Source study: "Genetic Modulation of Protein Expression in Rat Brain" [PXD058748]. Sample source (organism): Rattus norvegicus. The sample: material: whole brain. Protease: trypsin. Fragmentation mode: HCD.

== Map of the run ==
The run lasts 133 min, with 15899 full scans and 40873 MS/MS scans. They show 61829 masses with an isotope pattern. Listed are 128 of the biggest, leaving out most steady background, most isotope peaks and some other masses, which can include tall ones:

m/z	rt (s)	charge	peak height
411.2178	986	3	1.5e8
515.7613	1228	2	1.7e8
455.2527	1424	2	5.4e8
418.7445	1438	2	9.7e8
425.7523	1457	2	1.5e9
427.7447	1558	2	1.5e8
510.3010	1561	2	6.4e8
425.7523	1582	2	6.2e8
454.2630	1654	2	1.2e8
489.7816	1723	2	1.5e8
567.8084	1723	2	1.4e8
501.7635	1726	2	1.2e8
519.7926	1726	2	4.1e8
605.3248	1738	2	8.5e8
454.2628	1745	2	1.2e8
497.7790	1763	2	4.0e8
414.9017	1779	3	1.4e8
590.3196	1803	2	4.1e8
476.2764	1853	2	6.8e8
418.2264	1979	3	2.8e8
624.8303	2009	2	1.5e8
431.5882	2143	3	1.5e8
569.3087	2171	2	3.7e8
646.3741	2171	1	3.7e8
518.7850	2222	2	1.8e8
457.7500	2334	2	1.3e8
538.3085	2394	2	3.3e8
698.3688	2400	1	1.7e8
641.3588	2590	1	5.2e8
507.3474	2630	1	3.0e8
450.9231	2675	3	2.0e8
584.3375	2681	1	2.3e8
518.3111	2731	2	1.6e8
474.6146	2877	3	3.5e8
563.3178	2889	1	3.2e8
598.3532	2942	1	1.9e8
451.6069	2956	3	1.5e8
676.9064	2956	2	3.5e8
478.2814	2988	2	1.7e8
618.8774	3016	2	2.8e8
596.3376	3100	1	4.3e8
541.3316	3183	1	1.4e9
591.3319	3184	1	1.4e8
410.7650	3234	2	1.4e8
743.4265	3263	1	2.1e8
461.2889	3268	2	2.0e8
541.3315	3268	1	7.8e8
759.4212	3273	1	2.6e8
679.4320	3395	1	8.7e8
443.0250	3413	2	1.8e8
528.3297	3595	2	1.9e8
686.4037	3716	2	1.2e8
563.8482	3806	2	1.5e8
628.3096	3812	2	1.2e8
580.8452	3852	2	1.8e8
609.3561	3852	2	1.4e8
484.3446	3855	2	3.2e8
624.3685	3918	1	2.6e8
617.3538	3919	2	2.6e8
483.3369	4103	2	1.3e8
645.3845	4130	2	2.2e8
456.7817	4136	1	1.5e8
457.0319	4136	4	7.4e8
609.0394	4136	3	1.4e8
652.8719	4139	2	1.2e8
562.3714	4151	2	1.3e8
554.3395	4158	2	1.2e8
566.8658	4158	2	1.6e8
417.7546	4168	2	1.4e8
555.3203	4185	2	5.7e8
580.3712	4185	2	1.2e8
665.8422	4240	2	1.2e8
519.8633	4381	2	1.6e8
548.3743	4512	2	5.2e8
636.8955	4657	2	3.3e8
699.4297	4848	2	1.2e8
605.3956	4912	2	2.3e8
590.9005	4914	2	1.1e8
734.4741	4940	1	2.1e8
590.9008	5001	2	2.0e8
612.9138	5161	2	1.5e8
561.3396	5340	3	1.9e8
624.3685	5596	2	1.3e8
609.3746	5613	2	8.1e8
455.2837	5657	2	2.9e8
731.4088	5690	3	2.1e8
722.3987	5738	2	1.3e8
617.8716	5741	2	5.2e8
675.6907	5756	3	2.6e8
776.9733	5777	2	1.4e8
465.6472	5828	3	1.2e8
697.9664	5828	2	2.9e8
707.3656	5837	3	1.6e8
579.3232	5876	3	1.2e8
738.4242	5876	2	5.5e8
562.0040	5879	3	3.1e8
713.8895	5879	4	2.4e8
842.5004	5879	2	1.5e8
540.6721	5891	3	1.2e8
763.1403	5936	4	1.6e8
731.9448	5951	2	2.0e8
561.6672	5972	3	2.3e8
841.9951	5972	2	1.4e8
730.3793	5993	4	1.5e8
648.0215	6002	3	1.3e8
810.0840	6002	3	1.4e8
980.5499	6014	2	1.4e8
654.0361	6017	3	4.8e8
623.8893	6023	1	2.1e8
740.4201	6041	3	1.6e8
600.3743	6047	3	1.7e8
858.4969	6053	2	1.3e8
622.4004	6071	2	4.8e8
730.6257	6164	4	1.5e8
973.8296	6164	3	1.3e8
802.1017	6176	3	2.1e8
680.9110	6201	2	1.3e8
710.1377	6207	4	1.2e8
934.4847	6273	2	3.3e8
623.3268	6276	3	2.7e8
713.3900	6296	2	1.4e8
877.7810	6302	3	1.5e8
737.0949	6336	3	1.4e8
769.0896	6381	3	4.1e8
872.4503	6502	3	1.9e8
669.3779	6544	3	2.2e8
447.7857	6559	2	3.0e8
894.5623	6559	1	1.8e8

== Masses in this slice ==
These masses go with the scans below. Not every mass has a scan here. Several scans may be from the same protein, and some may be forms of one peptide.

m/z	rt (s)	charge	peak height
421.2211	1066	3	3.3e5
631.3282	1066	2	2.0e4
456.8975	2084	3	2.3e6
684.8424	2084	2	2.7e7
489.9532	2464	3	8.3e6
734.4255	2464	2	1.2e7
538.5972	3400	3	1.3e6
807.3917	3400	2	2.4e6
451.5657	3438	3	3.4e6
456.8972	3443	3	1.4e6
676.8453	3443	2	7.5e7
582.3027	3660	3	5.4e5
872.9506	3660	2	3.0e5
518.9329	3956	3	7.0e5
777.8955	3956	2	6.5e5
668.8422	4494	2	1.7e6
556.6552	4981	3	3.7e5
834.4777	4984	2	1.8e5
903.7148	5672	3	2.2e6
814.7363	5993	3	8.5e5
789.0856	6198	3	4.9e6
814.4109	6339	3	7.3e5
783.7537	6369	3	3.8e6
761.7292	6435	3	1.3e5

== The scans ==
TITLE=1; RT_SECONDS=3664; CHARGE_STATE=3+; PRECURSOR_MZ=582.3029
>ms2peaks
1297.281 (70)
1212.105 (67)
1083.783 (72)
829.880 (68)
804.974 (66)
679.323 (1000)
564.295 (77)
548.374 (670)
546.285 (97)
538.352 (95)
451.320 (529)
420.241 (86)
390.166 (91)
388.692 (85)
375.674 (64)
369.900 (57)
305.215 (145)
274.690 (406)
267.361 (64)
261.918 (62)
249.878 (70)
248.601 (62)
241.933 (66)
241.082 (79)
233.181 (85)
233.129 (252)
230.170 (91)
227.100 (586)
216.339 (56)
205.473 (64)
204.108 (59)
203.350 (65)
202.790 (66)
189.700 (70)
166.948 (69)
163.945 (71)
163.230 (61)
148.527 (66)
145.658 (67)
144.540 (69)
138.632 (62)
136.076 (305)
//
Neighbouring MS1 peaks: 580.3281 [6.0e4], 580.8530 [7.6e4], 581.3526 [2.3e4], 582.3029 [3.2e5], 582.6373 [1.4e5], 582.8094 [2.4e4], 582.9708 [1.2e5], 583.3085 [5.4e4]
Sequences that fit:
1. [+304.2071]-DGSDPYEEPK[+304.2071] (very strong)
From: Ethanolamine-phosphate cytidylyltransferase (Pcyt2, O88637)
Ions assigned: 136.076 imm Y, 274.690 y2 2+, 305.215 intact tag, 390.166 PYE internal, 420.241 b1, 451.320 y1, 546.285 b3-H2O, 548.374 y2, 564.295 b3, 679.323 b4

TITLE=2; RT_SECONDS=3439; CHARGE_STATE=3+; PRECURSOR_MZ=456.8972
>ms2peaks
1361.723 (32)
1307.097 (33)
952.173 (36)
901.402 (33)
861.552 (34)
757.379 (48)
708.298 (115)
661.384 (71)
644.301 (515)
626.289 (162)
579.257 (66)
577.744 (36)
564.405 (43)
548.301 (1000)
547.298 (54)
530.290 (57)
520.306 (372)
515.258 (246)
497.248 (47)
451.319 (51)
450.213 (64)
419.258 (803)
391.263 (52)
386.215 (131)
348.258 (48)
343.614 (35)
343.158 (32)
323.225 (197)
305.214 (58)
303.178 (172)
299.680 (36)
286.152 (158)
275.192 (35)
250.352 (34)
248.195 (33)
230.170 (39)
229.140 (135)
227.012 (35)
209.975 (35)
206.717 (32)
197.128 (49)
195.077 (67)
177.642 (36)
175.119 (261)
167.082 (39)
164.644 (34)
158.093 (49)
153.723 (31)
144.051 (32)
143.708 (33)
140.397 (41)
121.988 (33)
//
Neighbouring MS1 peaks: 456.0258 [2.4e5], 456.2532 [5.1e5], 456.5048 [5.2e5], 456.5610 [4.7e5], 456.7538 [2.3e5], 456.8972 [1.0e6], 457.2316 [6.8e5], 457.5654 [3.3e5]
Sequences that fit:
1. [+304.2071]-NELEEM[+15.9949]QR (very strong)
From: Synaptosomal-associated protein 25 (Snap25, P60881)
Ions assigned: 158.093 y1-NH3, 175.119 y1, 286.152 y2-NH3, 303.178 y2, 305.214 intact tag, 386.215 y3-CH4SO, 391.263 a1, 419.258 b1, 450.213 y3, 515.258 y4-CH4SO, 520.306 a2, 530.290 b2-H2O, 548.301 b2, 579.257 y4, 644.301 y5-CH4SO, 661.384 b3, 708.298 y5

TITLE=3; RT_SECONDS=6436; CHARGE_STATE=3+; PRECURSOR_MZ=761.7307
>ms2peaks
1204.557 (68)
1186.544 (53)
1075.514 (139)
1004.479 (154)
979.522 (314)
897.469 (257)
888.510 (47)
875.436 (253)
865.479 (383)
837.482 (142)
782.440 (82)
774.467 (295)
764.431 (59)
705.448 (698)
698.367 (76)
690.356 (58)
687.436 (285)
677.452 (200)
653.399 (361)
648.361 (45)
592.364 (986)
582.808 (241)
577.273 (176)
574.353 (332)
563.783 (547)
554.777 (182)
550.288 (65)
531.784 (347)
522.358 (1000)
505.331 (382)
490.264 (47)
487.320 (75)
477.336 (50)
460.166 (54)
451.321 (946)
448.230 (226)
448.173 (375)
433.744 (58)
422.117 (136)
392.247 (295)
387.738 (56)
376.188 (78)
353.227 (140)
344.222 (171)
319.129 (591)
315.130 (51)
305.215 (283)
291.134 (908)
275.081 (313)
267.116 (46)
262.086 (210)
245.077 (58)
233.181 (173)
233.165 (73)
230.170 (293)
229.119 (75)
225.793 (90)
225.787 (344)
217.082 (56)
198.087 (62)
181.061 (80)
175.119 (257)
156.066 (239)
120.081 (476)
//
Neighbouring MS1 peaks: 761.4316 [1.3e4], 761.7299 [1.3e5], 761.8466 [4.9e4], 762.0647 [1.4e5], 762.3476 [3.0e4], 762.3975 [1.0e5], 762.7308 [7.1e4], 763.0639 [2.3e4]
Sequences that fit:
1. [+304.2071]-SLSLC[+57.0215]NM[+15.9949]FLDEMAK[+304.2071] (very strong)
From: Nck-associated protein 1 (Nckap1, P55161)
Ions assigned: 120.081 imm F, 217.082 DE-CO internal, 229.119 LD internal, 245.077 DE internal, 262.086 NM[+15.9949] internal, 275.081 C[+57.0215]N internal, 305.215 intact tag, 376.188 FLD internal, 392.247 b1, 422.117 C[+57.0215]NM[+15.9949] internal, 451.321 y1, 477.336 a2, 487.320 b2-H2O, 505.331 b2, 522.358 y2, 574.353 b3-H2O, 592.364 b3, 653.399 y3, 677.452 a4, 687.436 b4-H2O, 705.448 b4, 764.431 y4-H2O, 782.440 y4, 837.482 a5, 865.479 b5, 897.469 y5, 979.522 b6

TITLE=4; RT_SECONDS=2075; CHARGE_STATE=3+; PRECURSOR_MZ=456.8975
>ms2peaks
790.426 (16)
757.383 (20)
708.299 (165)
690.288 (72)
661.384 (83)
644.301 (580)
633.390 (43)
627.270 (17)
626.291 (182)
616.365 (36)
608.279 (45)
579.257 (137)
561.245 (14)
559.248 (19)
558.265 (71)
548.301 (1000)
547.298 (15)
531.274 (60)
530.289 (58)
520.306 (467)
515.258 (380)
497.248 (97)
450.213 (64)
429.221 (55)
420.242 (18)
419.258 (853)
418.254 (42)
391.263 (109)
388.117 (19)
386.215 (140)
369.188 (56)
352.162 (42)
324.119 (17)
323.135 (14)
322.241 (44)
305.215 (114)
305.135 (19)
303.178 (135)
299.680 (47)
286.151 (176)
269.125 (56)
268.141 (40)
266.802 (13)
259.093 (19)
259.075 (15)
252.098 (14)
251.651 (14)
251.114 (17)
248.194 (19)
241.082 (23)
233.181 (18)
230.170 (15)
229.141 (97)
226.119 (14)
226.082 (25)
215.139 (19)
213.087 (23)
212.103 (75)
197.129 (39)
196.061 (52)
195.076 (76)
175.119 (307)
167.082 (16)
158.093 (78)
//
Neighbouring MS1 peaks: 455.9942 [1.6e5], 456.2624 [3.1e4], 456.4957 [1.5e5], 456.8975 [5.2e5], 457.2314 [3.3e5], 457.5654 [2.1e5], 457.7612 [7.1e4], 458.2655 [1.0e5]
Same precursor as scan 2, but 23 min earlier. Shared peaks include scan 2's b1, b2, b3, y1, y2, y3, y4 and y5.
Sequences that fit:
1. [+304.2071]-NELEEM[+15.9949]QR (very strong)
From: Synaptosomal-associated protein 25 (Snap25, P60881)
Ions assigned: 158.093 y1-NH3, 175.119 y1, 241.082 EE-H2O internal, 259.093 EE internal, 286.151 y2-NH3, 303.178 y2, 305.215 intact tag, 386.215 y3-CH4SO, 391.263 a1, 419.258 b1, 450.213 y3, 515.258 y4-CH4SO, 520.306 a2, 530.289 b2-H2O, 531.274 b2-NH3, 548.301 b2, 561.245 y4-H2O, 579.257 y4, 633.390 a3, 644.301 y5-CH4SO, 661.384 b3, 690.288 y5-H2O, 708.299 y5, 757.383 y6-CH4SO, 790.426 b4

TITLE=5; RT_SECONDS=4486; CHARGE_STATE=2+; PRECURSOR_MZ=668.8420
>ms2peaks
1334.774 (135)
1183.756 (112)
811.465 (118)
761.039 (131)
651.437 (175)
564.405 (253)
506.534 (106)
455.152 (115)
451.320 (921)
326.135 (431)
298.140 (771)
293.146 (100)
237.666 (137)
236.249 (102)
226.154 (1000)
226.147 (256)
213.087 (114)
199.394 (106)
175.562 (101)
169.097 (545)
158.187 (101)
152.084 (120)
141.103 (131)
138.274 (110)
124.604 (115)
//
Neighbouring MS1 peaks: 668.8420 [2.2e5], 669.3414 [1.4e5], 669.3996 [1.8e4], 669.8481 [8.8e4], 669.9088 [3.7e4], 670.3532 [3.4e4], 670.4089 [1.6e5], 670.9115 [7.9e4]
Sequences that fit:
1. [+42.0106]-ADPAEC[+57.0215]SIK[+304.2071] (very strong)
From: Kinesin heavy chain isoform 5C (Kif5c, P56536)
Ions assigned: 141.103 PA-CO internal, 169.097 PA internal, 213.087 DP internal, 298.140 a3, 326.135 b3, 451.320 y1, 564.405 y2, 651.437 y3, 811.465 y4

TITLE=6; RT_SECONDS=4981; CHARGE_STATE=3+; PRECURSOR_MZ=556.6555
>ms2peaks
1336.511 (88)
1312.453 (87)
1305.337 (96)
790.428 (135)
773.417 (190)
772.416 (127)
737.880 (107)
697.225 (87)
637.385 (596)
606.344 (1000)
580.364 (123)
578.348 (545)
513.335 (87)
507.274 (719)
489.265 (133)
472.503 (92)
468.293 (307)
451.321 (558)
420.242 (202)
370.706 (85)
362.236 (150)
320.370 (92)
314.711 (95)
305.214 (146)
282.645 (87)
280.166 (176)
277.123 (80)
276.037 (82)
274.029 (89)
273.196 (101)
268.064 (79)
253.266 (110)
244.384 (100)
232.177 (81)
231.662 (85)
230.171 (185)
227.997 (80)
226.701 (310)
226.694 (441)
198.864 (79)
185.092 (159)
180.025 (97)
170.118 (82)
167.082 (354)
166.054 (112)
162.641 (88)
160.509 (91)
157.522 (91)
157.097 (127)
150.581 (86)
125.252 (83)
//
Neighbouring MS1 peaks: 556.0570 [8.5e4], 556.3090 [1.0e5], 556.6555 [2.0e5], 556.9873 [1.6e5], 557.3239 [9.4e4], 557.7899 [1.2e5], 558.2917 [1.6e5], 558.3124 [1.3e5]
Sequences that fit:
1. [+304.2071]-DSVPSLQGEK[+304.2071] (very strong)
From: Protein max (Max, P52164)
Ions assigned: 157.097 PS-CO internal, 167.082 PS-H2O internal, 185.092 PS internal, 305.214 intact tag, 420.242 b1, 451.321 y1, 489.265 b2-H2O, 507.274 b2, 578.348 a3, 580.364 y2, 606.344 b3, 637.385 y3, 772.416 b5-H2O, 790.428 b5

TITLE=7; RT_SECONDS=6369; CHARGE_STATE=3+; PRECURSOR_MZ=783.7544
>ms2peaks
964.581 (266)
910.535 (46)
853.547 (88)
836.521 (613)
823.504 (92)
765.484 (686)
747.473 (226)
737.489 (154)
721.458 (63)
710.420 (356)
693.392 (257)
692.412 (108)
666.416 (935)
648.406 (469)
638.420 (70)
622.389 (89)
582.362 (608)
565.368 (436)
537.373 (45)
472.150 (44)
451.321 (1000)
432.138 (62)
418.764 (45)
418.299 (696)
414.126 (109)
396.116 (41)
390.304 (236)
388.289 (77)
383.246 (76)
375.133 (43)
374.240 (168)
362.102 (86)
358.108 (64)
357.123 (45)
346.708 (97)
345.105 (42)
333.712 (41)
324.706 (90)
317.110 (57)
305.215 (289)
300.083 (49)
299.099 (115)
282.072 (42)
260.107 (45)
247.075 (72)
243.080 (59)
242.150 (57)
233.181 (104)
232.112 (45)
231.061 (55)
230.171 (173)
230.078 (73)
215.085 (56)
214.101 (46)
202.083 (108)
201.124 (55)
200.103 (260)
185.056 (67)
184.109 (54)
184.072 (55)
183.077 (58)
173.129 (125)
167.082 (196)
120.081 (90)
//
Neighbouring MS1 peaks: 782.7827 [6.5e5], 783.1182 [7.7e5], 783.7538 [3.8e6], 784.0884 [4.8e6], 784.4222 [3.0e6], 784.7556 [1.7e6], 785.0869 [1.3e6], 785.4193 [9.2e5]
Sequences that fit:
1. [+304.2071]-IFTVAQMDDNSIQMK[+304.2071] (very strong)
From: Solute carrier family 12 member 5 (Slc12a5, Q63633) (or a close relative)
Ions assigned: 120.081 imm F, 173.129 TV-CO internal, 184.072 NS-H2O internal, 200.103 AQ internal, 201.124 TV internal, 202.083 NS internal, 230.078 DN internal, 231.061 DD internal, 232.112 QM-CO internal, 242.150 IQ internal, 247.075 MD internal, 260.107 QM internal, 299.099 DNS-H2O internal, 305.215 intact tag, 317.110 DNS internal, 345.105 DDN internal, 362.102 MDD internal, 375.133 QMD internal, 390.304 a1, 418.299 b1, 432.138 DDNS internal, 451.321 y1, 537.373 a2, 565.368 b2, 582.362 y2, 638.420 a3, 648.406 b3-H2O, 666.416 b3, 692.412 y3-H2O, 693.392 y3-NH3, 710.420 y3, 737.489 a4, 747.473 b4-H2O, 765.484 b4, 823.504 y4, 836.521 b5, 910.535 y5, 964.581 b6

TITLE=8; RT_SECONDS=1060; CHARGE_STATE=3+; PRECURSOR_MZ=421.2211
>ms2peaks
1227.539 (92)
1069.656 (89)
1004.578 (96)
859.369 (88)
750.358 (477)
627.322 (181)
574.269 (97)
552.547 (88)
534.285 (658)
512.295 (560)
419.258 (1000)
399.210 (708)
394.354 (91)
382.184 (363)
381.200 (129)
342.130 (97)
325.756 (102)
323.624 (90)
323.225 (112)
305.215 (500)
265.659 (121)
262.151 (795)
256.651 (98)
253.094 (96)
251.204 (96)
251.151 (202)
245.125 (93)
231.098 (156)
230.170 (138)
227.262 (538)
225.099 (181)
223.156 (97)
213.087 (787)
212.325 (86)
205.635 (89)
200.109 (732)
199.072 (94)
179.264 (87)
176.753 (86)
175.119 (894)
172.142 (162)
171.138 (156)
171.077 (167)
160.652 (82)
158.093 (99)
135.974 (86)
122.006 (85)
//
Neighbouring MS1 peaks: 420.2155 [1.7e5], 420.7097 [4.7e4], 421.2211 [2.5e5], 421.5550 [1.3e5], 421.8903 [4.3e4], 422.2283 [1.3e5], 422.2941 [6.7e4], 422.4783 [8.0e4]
Sequences that fit:
1. [+304.2071]-NDTDLHSR (very strong)
From: AP-5 complex subunit mu-1 (Ap5m1, Q499N2)
Ions assigned: 158.093 y1-NH3, 175.119 y1, 200.109 y3 2+, 223.156 LH-CO internal, 225.099 HS internal, 245.125 y2-NH3, 251.151 LH internal, 256.651 y4 2+, 262.151 y2, 305.215 intact tag, 381.200 y3-H2O, 382.184 y3-NH3, 399.210 y3, 419.258 b1, 512.295 y4, 534.285 b2, 627.322 y5, 750.358 b4

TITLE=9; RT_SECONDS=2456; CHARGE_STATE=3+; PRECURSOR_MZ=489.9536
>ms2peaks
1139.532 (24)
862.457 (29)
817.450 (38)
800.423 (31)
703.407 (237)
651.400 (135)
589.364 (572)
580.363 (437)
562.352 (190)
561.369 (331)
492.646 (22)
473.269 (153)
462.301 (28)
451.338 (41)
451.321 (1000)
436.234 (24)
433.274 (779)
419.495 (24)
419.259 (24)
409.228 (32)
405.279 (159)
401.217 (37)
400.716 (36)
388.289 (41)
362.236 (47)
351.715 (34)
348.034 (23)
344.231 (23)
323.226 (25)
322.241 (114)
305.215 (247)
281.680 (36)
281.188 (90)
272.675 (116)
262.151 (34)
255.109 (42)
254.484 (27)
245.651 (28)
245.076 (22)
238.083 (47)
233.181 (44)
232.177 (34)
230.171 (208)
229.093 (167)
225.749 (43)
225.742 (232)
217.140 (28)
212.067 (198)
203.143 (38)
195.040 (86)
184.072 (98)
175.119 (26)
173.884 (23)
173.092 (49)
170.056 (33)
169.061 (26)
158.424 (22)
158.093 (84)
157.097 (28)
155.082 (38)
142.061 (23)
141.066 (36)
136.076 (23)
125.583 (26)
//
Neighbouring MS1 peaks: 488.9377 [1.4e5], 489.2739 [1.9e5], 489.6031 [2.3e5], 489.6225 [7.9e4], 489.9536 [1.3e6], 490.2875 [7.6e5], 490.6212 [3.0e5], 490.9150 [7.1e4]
Sequences that fit:
1. [+304.2071]-QGVNNAEK[+304.2071] (very strong)
From: Glutaminase kidney isoform, mitochondrial (Gls, P13264)
Ions assigned: 157.097 GV internal, 229.093 NN internal, 281.680 y2-H2O 2+, 305.215 intact tag, 405.279 a1, 433.274 b1, 451.321 y1, 462.301 a2, 473.269 b2-NH3, 561.369 a3, 562.352 y2-H2O, 580.363 y2, 589.364 b3, 651.400 y3, 703.407 b4, 800.423 b5-NH3, 817.450 b5, 862.457 y5-NH3

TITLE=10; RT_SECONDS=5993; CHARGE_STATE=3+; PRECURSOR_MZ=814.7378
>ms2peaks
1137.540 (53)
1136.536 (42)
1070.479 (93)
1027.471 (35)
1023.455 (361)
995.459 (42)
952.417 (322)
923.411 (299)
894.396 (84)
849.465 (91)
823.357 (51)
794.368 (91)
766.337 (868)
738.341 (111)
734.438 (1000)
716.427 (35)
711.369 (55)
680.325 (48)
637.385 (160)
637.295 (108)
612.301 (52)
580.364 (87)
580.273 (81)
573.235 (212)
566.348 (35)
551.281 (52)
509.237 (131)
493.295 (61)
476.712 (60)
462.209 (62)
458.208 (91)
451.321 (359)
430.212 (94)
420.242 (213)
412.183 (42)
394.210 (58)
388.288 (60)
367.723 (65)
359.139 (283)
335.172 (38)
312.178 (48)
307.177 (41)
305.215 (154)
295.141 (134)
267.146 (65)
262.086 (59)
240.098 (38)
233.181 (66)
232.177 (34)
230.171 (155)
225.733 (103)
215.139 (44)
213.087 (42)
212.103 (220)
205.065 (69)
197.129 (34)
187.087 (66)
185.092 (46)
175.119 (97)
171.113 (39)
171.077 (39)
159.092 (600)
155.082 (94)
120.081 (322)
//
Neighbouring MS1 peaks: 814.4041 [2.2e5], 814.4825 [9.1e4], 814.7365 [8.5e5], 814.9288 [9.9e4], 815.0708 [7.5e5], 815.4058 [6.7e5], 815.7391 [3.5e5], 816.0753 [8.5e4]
Sequences that fit:
1. [+304.2071]-DC[+57.0215]GEWAIPGGM[+15.9949]VDPGEK[+304.2071] (very strong)
From: ADP-ribose pyrophosphatase, mitochondrial (Nudt9, Q5XIG0)
Ions assigned: 155.082 PG internal, 159.092 imm W, 185.092 DP-CO internal, 205.065 GM[+15.9949] internal, 212.103 PGG internal, 213.087 DP internal, 262.086 GGM[+15.9949] internal, 305.215 intact tag, 359.139 PGGM[+15.9949] internal, 367.723 y4 2+, 420.242 b1, 451.321 y1, 458.208 PGGM[+15.9949]V internal, 573.235 PGGM[+15.9949]VD internal, 580.273 b2, 580.364 y2, 637.295 b3, 637.385 y3, 716.427 y4-H2O, 734.438 y4, 738.341 a4, 766.337 b4, 849.465 y5, 952.417 b5, 995.459 a6, 1023.455 b6, 1136.536 b7, 1137.540 b7 iso1

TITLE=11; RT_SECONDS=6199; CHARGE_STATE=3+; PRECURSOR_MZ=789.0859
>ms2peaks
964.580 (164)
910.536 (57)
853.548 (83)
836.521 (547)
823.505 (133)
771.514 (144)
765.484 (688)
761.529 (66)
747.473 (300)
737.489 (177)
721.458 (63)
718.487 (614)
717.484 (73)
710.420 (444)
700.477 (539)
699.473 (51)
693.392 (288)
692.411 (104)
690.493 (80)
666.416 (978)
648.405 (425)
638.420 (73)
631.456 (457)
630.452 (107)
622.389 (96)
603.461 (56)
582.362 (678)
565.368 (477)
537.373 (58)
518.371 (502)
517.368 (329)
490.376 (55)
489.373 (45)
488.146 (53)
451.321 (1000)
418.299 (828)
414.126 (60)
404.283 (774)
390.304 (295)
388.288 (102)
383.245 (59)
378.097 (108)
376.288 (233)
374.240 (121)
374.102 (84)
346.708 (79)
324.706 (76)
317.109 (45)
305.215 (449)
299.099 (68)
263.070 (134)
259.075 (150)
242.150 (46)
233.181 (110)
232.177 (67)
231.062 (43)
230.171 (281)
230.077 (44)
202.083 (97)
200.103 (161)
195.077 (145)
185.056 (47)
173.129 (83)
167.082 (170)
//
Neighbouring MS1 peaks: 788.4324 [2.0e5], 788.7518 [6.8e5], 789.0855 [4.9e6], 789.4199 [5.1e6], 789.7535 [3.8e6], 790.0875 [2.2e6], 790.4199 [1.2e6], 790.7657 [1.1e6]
Against scan 7, this peptide measures about 15.99 Da heavier. Recurring here: scan 7's b4, b5, b6, y1, y2, y3, y4 and y5.
Sequences that fit:
1. [+304.2071]-IFTVAQM[+15.9949]DDNSIQMK[+304.2071] (very strong)
From: Solute carrier family 12 member 5 (Slc12a5, Q63633) (or a close relative)
Ions assigned: 200.103 AQ internal, 202.083 NS internal, 230.077 DN internal, 231.062 DD internal, 242.150 IQ internal, 263.070 M[+15.9949]D internal, 299.099 DNS-H2O internal, 305.215 intact tag, 317.109 DNS internal, 378.097 M[+15.9949]DD internal, 390.304 a1, 418.299 b1, 451.321 y1, 537.373 a2, 565.368 b2, 582.362 y2, 638.420 a3, 648.405 b3-H2O, 666.416 b3, 692.411 y3-H2O, 693.392 y3-NH3, 710.420 y3, 737.489 a4, 747.473 b4-H2O, 765.484 b4, 823.505 y4, 836.521 b5, 910.536 y5, 964.580 b6

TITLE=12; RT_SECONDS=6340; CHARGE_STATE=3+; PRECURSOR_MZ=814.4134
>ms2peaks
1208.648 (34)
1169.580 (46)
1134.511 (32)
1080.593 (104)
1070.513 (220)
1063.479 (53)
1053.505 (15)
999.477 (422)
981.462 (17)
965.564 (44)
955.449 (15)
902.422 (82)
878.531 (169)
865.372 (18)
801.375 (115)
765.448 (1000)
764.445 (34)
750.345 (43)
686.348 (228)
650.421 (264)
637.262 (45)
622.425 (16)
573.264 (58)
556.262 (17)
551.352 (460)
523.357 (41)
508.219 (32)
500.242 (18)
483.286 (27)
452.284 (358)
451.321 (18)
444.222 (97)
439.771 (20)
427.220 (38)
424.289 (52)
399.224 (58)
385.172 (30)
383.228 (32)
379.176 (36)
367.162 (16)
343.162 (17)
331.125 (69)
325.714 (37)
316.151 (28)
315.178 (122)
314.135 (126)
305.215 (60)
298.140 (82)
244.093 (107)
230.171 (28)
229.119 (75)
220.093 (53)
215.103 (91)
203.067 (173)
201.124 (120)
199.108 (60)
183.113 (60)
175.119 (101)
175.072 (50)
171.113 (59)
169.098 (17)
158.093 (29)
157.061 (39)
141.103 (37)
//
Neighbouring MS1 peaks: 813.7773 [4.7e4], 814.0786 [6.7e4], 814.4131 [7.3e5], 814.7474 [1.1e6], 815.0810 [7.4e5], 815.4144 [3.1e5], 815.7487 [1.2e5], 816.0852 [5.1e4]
Sequences that fit:
1. [+304.2071]-FVVDLSDQVAPTDIEEGM[+15.9949]R (very strong)
From: 26S proteasome regulatory subunit 7 (Psmc2, Q63347)
Ions assigned: 141.103 AP-CO internal, 158.093 y1-NH3, 169.098 AP internal, 171.113 VA internal, 175.072 SD-CO internal, 175.119 y1, 183.113 LS-H2O internal, 199.108 PT internal, 201.124 LS internal, 203.067 SD internal, 215.103 VD internal, 229.119 DL internal, 244.093 DQ internal, 298.140 DLS-H2O internal, 305.215 intact tag, 314.135 PTD internal, 315.178 y3-CH4SO, 316.151 DLS internal, 331.125 SDQ internal, 343.162 DQV internal, 367.162 y6-NH3 2+, 379.176 y3, 385.172 APTD internal, 424.289 a1, 427.220 PTDI internal, 444.222 y4-CH4SO, 452.284 b1, 508.219 y4, 523.357 a2, 551.352 b2, 556.262 PTDIE internal, 573.264 y5-CH4SO, 622.425 a3, 637.262 y5, 650.421 b3, 686.348 y6-CH4SO, 750.345 y6, 765.448 b4, 801.375 y7-CH4SO, 865.372 y7, 878.531 b5, 902.422 y8-CH4SO, 965.564 b6, 999.477 y9-CH4SO, 1063.479 y9, 1070.513 y10-CH4SO, 1080.593 b7, 1134.511 y10, 1169.580 y11-CH4SO, 1208.648 b8

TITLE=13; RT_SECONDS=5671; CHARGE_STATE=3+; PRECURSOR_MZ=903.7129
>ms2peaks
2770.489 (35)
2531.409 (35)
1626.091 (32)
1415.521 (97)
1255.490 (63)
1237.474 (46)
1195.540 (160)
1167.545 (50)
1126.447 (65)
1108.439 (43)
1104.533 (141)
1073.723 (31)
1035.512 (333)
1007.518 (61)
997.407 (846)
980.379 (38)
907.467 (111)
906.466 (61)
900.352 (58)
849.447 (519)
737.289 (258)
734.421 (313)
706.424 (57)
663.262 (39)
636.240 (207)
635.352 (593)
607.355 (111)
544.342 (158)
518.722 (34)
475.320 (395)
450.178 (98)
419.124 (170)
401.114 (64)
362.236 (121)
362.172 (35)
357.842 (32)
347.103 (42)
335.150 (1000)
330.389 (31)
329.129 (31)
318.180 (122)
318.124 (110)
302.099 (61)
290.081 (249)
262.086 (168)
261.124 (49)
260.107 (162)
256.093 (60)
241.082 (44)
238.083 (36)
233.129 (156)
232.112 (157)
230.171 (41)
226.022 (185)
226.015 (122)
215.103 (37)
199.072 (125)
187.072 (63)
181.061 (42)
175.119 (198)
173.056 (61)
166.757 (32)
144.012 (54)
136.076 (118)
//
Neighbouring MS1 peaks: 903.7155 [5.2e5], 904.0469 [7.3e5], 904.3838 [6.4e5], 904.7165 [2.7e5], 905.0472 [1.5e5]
Sequences that fit:
1. [+304.2071]-GLC[+57.0215]VDGEC[+57.0215]VC[+57.0215]EEPYTGEDC[+57.0215]R (very strong)
From: Tenascin-R (Tnr, Q05546)
Ions assigned: 136.076 imm Y, 173.056 DG internal, 175.119 y1, 187.072 GE internal, 215.103 VD internal, 232.112 C[+57.0215]V-CO internal, 233.129 PY-CO internal, 260.107 C[+57.0215]V internal, 261.124 PY internal, 262.086 EC[+57.0215]-CO internal, 290.081 EC[+57.0215] internal, 302.099 DGE internal, 318.124 y2-NH3, 335.150 y2, 347.103 GEC[+57.0215] internal, 362.172 PYT internal, 362.236 b1, 401.114 C[+57.0215]EE-H2O internal, 419.124 C[+57.0215]EE internal, 450.178 y3, 475.320 b2, 607.355 a3, 635.352 b3, 636.240 y5, 663.262 PYTGED internal, 706.424 a4, 734.421 b4, 737.289 y6, 849.447 b5, 900.352 y7, 906.466 b6, 980.379 y8-NH3, 997.407 y8, 1007.518 a7, 1035.512 b7, 1108.439 y9-H2O, 1126.447 y9, 1167.545 a8, 1195.540 b8, 1237.474 y10-H2O, 1255.490 y10, 1415.521 y11

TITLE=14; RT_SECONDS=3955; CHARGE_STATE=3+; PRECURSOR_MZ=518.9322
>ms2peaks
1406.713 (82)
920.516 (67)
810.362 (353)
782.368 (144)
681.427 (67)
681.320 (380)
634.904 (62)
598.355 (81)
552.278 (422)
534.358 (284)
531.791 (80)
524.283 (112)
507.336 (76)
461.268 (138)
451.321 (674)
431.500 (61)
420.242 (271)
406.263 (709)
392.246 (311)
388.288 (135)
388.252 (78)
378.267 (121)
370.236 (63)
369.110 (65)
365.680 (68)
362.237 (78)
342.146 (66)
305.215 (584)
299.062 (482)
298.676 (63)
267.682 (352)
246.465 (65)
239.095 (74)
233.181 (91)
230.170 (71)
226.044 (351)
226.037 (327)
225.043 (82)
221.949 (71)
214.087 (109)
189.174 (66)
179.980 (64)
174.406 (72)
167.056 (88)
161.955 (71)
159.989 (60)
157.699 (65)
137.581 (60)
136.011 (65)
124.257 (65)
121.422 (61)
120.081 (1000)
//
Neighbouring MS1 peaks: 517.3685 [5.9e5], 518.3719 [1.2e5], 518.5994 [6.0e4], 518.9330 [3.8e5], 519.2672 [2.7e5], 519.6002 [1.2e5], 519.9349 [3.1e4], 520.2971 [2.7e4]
Sequences that fit:
1. [+304.2071]-SC[+57.0215]EEFM[+15.9949]K[+304.2071] (very strong)
From: Calbindin (Calb1, P07171)
Ions assigned: 120.081 imm F, 305.215 intact tag, 392.246 b1, 451.321 y1, 524.283 a2, 534.358 y2-CH4SO, 552.278 b2, 598.355 y2, 681.320 b3, 681.427 y3-CH4SO, 782.368 a4, 810.362 b4

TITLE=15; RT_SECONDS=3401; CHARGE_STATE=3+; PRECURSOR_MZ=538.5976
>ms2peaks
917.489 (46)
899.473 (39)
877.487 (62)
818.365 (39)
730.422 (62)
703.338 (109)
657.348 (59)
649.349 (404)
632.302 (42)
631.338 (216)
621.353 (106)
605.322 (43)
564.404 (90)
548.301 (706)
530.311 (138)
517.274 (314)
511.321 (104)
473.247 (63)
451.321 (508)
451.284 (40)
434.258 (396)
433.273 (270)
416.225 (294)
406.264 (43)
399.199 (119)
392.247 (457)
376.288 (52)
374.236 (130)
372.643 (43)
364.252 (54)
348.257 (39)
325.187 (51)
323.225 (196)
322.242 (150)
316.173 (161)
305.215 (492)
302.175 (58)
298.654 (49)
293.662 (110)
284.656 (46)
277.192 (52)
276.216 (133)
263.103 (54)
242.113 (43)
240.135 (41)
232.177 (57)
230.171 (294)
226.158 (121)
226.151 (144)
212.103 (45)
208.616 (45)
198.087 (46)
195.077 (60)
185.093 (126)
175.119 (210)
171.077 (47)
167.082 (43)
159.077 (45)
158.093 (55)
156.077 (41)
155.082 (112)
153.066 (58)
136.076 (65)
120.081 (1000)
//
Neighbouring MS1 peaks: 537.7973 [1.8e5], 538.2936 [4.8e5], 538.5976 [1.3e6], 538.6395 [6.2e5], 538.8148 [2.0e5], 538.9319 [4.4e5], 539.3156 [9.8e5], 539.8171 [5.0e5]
Sequences that fit:
1. [+304.2071]-QDTFDADTPGSR (very strong)
From: Voltage-dependent L-type calcium channel subunit beta-1 (Cacnb1, P54283)
Ions assigned: 120.081 imm F, 155.082 PG internal, 158.093 y1-NH3, 175.119 y1, 208.616 y4 2+, 242.113 PGS internal, 263.103 FD internal, 305.215 intact tag, 399.199 y4-NH3, 416.225 y4, 433.273 b1, 517.274 y5, 548.301 b2, 621.353 a3, 631.338 b3-H2O, 632.302 y6, 649.349 b3, 703.338 y7, 818.365 y8

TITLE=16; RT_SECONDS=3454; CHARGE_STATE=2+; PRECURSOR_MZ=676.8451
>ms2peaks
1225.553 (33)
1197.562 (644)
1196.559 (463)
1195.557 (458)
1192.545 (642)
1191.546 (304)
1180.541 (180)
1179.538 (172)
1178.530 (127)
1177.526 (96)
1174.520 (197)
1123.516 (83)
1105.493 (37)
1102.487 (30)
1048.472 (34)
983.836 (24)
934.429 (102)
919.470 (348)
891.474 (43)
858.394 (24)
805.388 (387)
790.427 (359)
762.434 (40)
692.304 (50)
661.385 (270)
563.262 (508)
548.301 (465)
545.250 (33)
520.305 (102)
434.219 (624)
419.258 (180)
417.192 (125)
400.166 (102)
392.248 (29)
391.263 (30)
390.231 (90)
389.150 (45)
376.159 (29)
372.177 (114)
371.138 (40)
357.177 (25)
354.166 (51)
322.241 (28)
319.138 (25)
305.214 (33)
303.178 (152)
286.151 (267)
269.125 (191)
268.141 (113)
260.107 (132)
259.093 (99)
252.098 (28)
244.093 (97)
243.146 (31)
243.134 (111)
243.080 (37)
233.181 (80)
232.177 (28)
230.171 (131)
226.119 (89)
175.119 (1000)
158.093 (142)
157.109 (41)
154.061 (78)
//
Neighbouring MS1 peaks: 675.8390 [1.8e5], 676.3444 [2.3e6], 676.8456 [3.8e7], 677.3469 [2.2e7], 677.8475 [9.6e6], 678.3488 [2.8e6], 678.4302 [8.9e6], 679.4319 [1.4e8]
Against scan 2, this peptide measures about 15.99 Da lighter. Shared peaks include that scan's b1, b2, b3, y1 and y2. Moved by the same mass: scan 2's y3 to 434.219, y4 to 563.262, y5 to 692.304.
Sequences that fit:
1. [+304.2071]-NELEEMQR (very strong)
From: Synaptosomal-associated protein 25 (Snap25, P60881)
Ions assigned: 157.109 y1-H2O, 158.093 y1-NH3, 175.119 y1, 243.134 EL internal, 259.093 EE internal, 260.107 MQ internal, 286.151 y2-NH3, 303.178 y2, 305.214 intact tag, 354.166 ELE-H2O internal, 371.138 EMQ-H2O internal, 372.177 ELE internal, 389.150 EMQ internal, 391.263 a1, 417.192 y3-NH3, 419.258 b1, 434.219 y3, 520.305 a2, 545.250 y4-H2O, 548.301 b2, 563.262 y4, 661.385 b3, 692.304 y5, 762.434 a4, 790.427 b4, 805.388 y6, 891.474 a5, 919.470 b5, 934.429 y7

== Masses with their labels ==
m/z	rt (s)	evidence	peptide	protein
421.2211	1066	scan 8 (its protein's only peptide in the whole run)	[+304.2071]-NDTDLHSR	Ap5m1 (rests on one peptide)
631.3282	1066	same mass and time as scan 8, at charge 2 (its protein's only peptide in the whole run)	[+304.2071]-NDTDLHSR	Ap5m1 (rests on one peptide)
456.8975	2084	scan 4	[+304.2071]-NELEEM[+15.9949]QR	Snap25
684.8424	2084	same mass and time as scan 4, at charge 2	[+304.2071]-NELEEM[+15.9949]QR	Snap25
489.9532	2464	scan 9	[+304.2071]-QGVNNAEK[+304.2071]	Gls
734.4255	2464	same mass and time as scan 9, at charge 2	[+304.2071]-QGVNNAEK[+304.2071]	Gls
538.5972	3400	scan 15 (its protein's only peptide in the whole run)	[+304.2071]-QDTFDADTPGSR	Cacnb1 (rests on one peptide)
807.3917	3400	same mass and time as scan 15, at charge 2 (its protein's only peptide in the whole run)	[+304.2071]-QDTFDADTPGSR	Cacnb1 (rests on one peptide)
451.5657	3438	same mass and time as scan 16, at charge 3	[+304.2071]-NELEEMQR	Snap25
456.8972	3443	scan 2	[+304.2071]-NELEEM[+15.9949]QR	Snap25
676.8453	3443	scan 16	[+304.2071]-NELEEMQR	Snap25
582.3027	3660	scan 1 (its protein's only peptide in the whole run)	[+304.2071]-DGSDPYEEPK[+304.2071]	Pcyt2 (rests on one peptide)
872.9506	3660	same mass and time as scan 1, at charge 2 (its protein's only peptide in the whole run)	[+304.2071]-DGSDPYEEPK[+304.2071]	Pcyt2 (rests on one peptide)
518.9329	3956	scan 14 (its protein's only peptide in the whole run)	[+304.2071]-SC[+57.0215]EEFM[+15.9949]K[+304.2071]	Calb1 (rests on one peptide)
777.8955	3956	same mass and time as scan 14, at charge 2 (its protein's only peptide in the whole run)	[+304.2071]-SC[+57.0215]EEFM[+15.9949]K[+304.2071]	Calb1 (rests on one peptide)
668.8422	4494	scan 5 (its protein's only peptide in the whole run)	[+42.0106]-ADPAEC[+57.0215]SIK[+304.2071]	Kif5c (rests on one peptide)
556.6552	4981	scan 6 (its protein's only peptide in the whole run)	[+304.2071]-DSVPSLQGEK[+304.2071]	Max (rests on one peptide)
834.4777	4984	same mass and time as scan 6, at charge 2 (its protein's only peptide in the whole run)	[+304.2071]-DSVPSLQGEK[+304.2071]	Max (rests on one peptide)
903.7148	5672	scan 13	[+304.2071]-GLC[+57.0215]VDGEC[+57.0215]VC[+57.0215]EEPYTGEDC[+57.0215]R	Tnr
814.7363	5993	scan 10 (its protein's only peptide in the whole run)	[+304.2071]-DC[+57.0215]GEWAIPGGM[+15.9949]VDPGEK[+304.2071]	Nudt9 (rests on one peptide)
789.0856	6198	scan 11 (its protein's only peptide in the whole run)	[+304.2071]-IFTVAQM[+15.9949]DDNSIQMK[+304.2071]	Slc12a5 (or a close relative) (rests on one peptide)
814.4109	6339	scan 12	[+304.2071]-FVVDLSDQVAPTDIEEGM[+15.9949]R	Psmc2
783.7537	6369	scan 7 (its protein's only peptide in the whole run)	[+304.2071]-IFTVAQMDDNSIQMK[+304.2071]	Slc12a5 (or a close relative) (rests on one peptide)
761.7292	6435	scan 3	[+304.2071]-SLSLC[+57.0215]NM[+15.9949]FLDEMAK[+304.2071]	Nckap1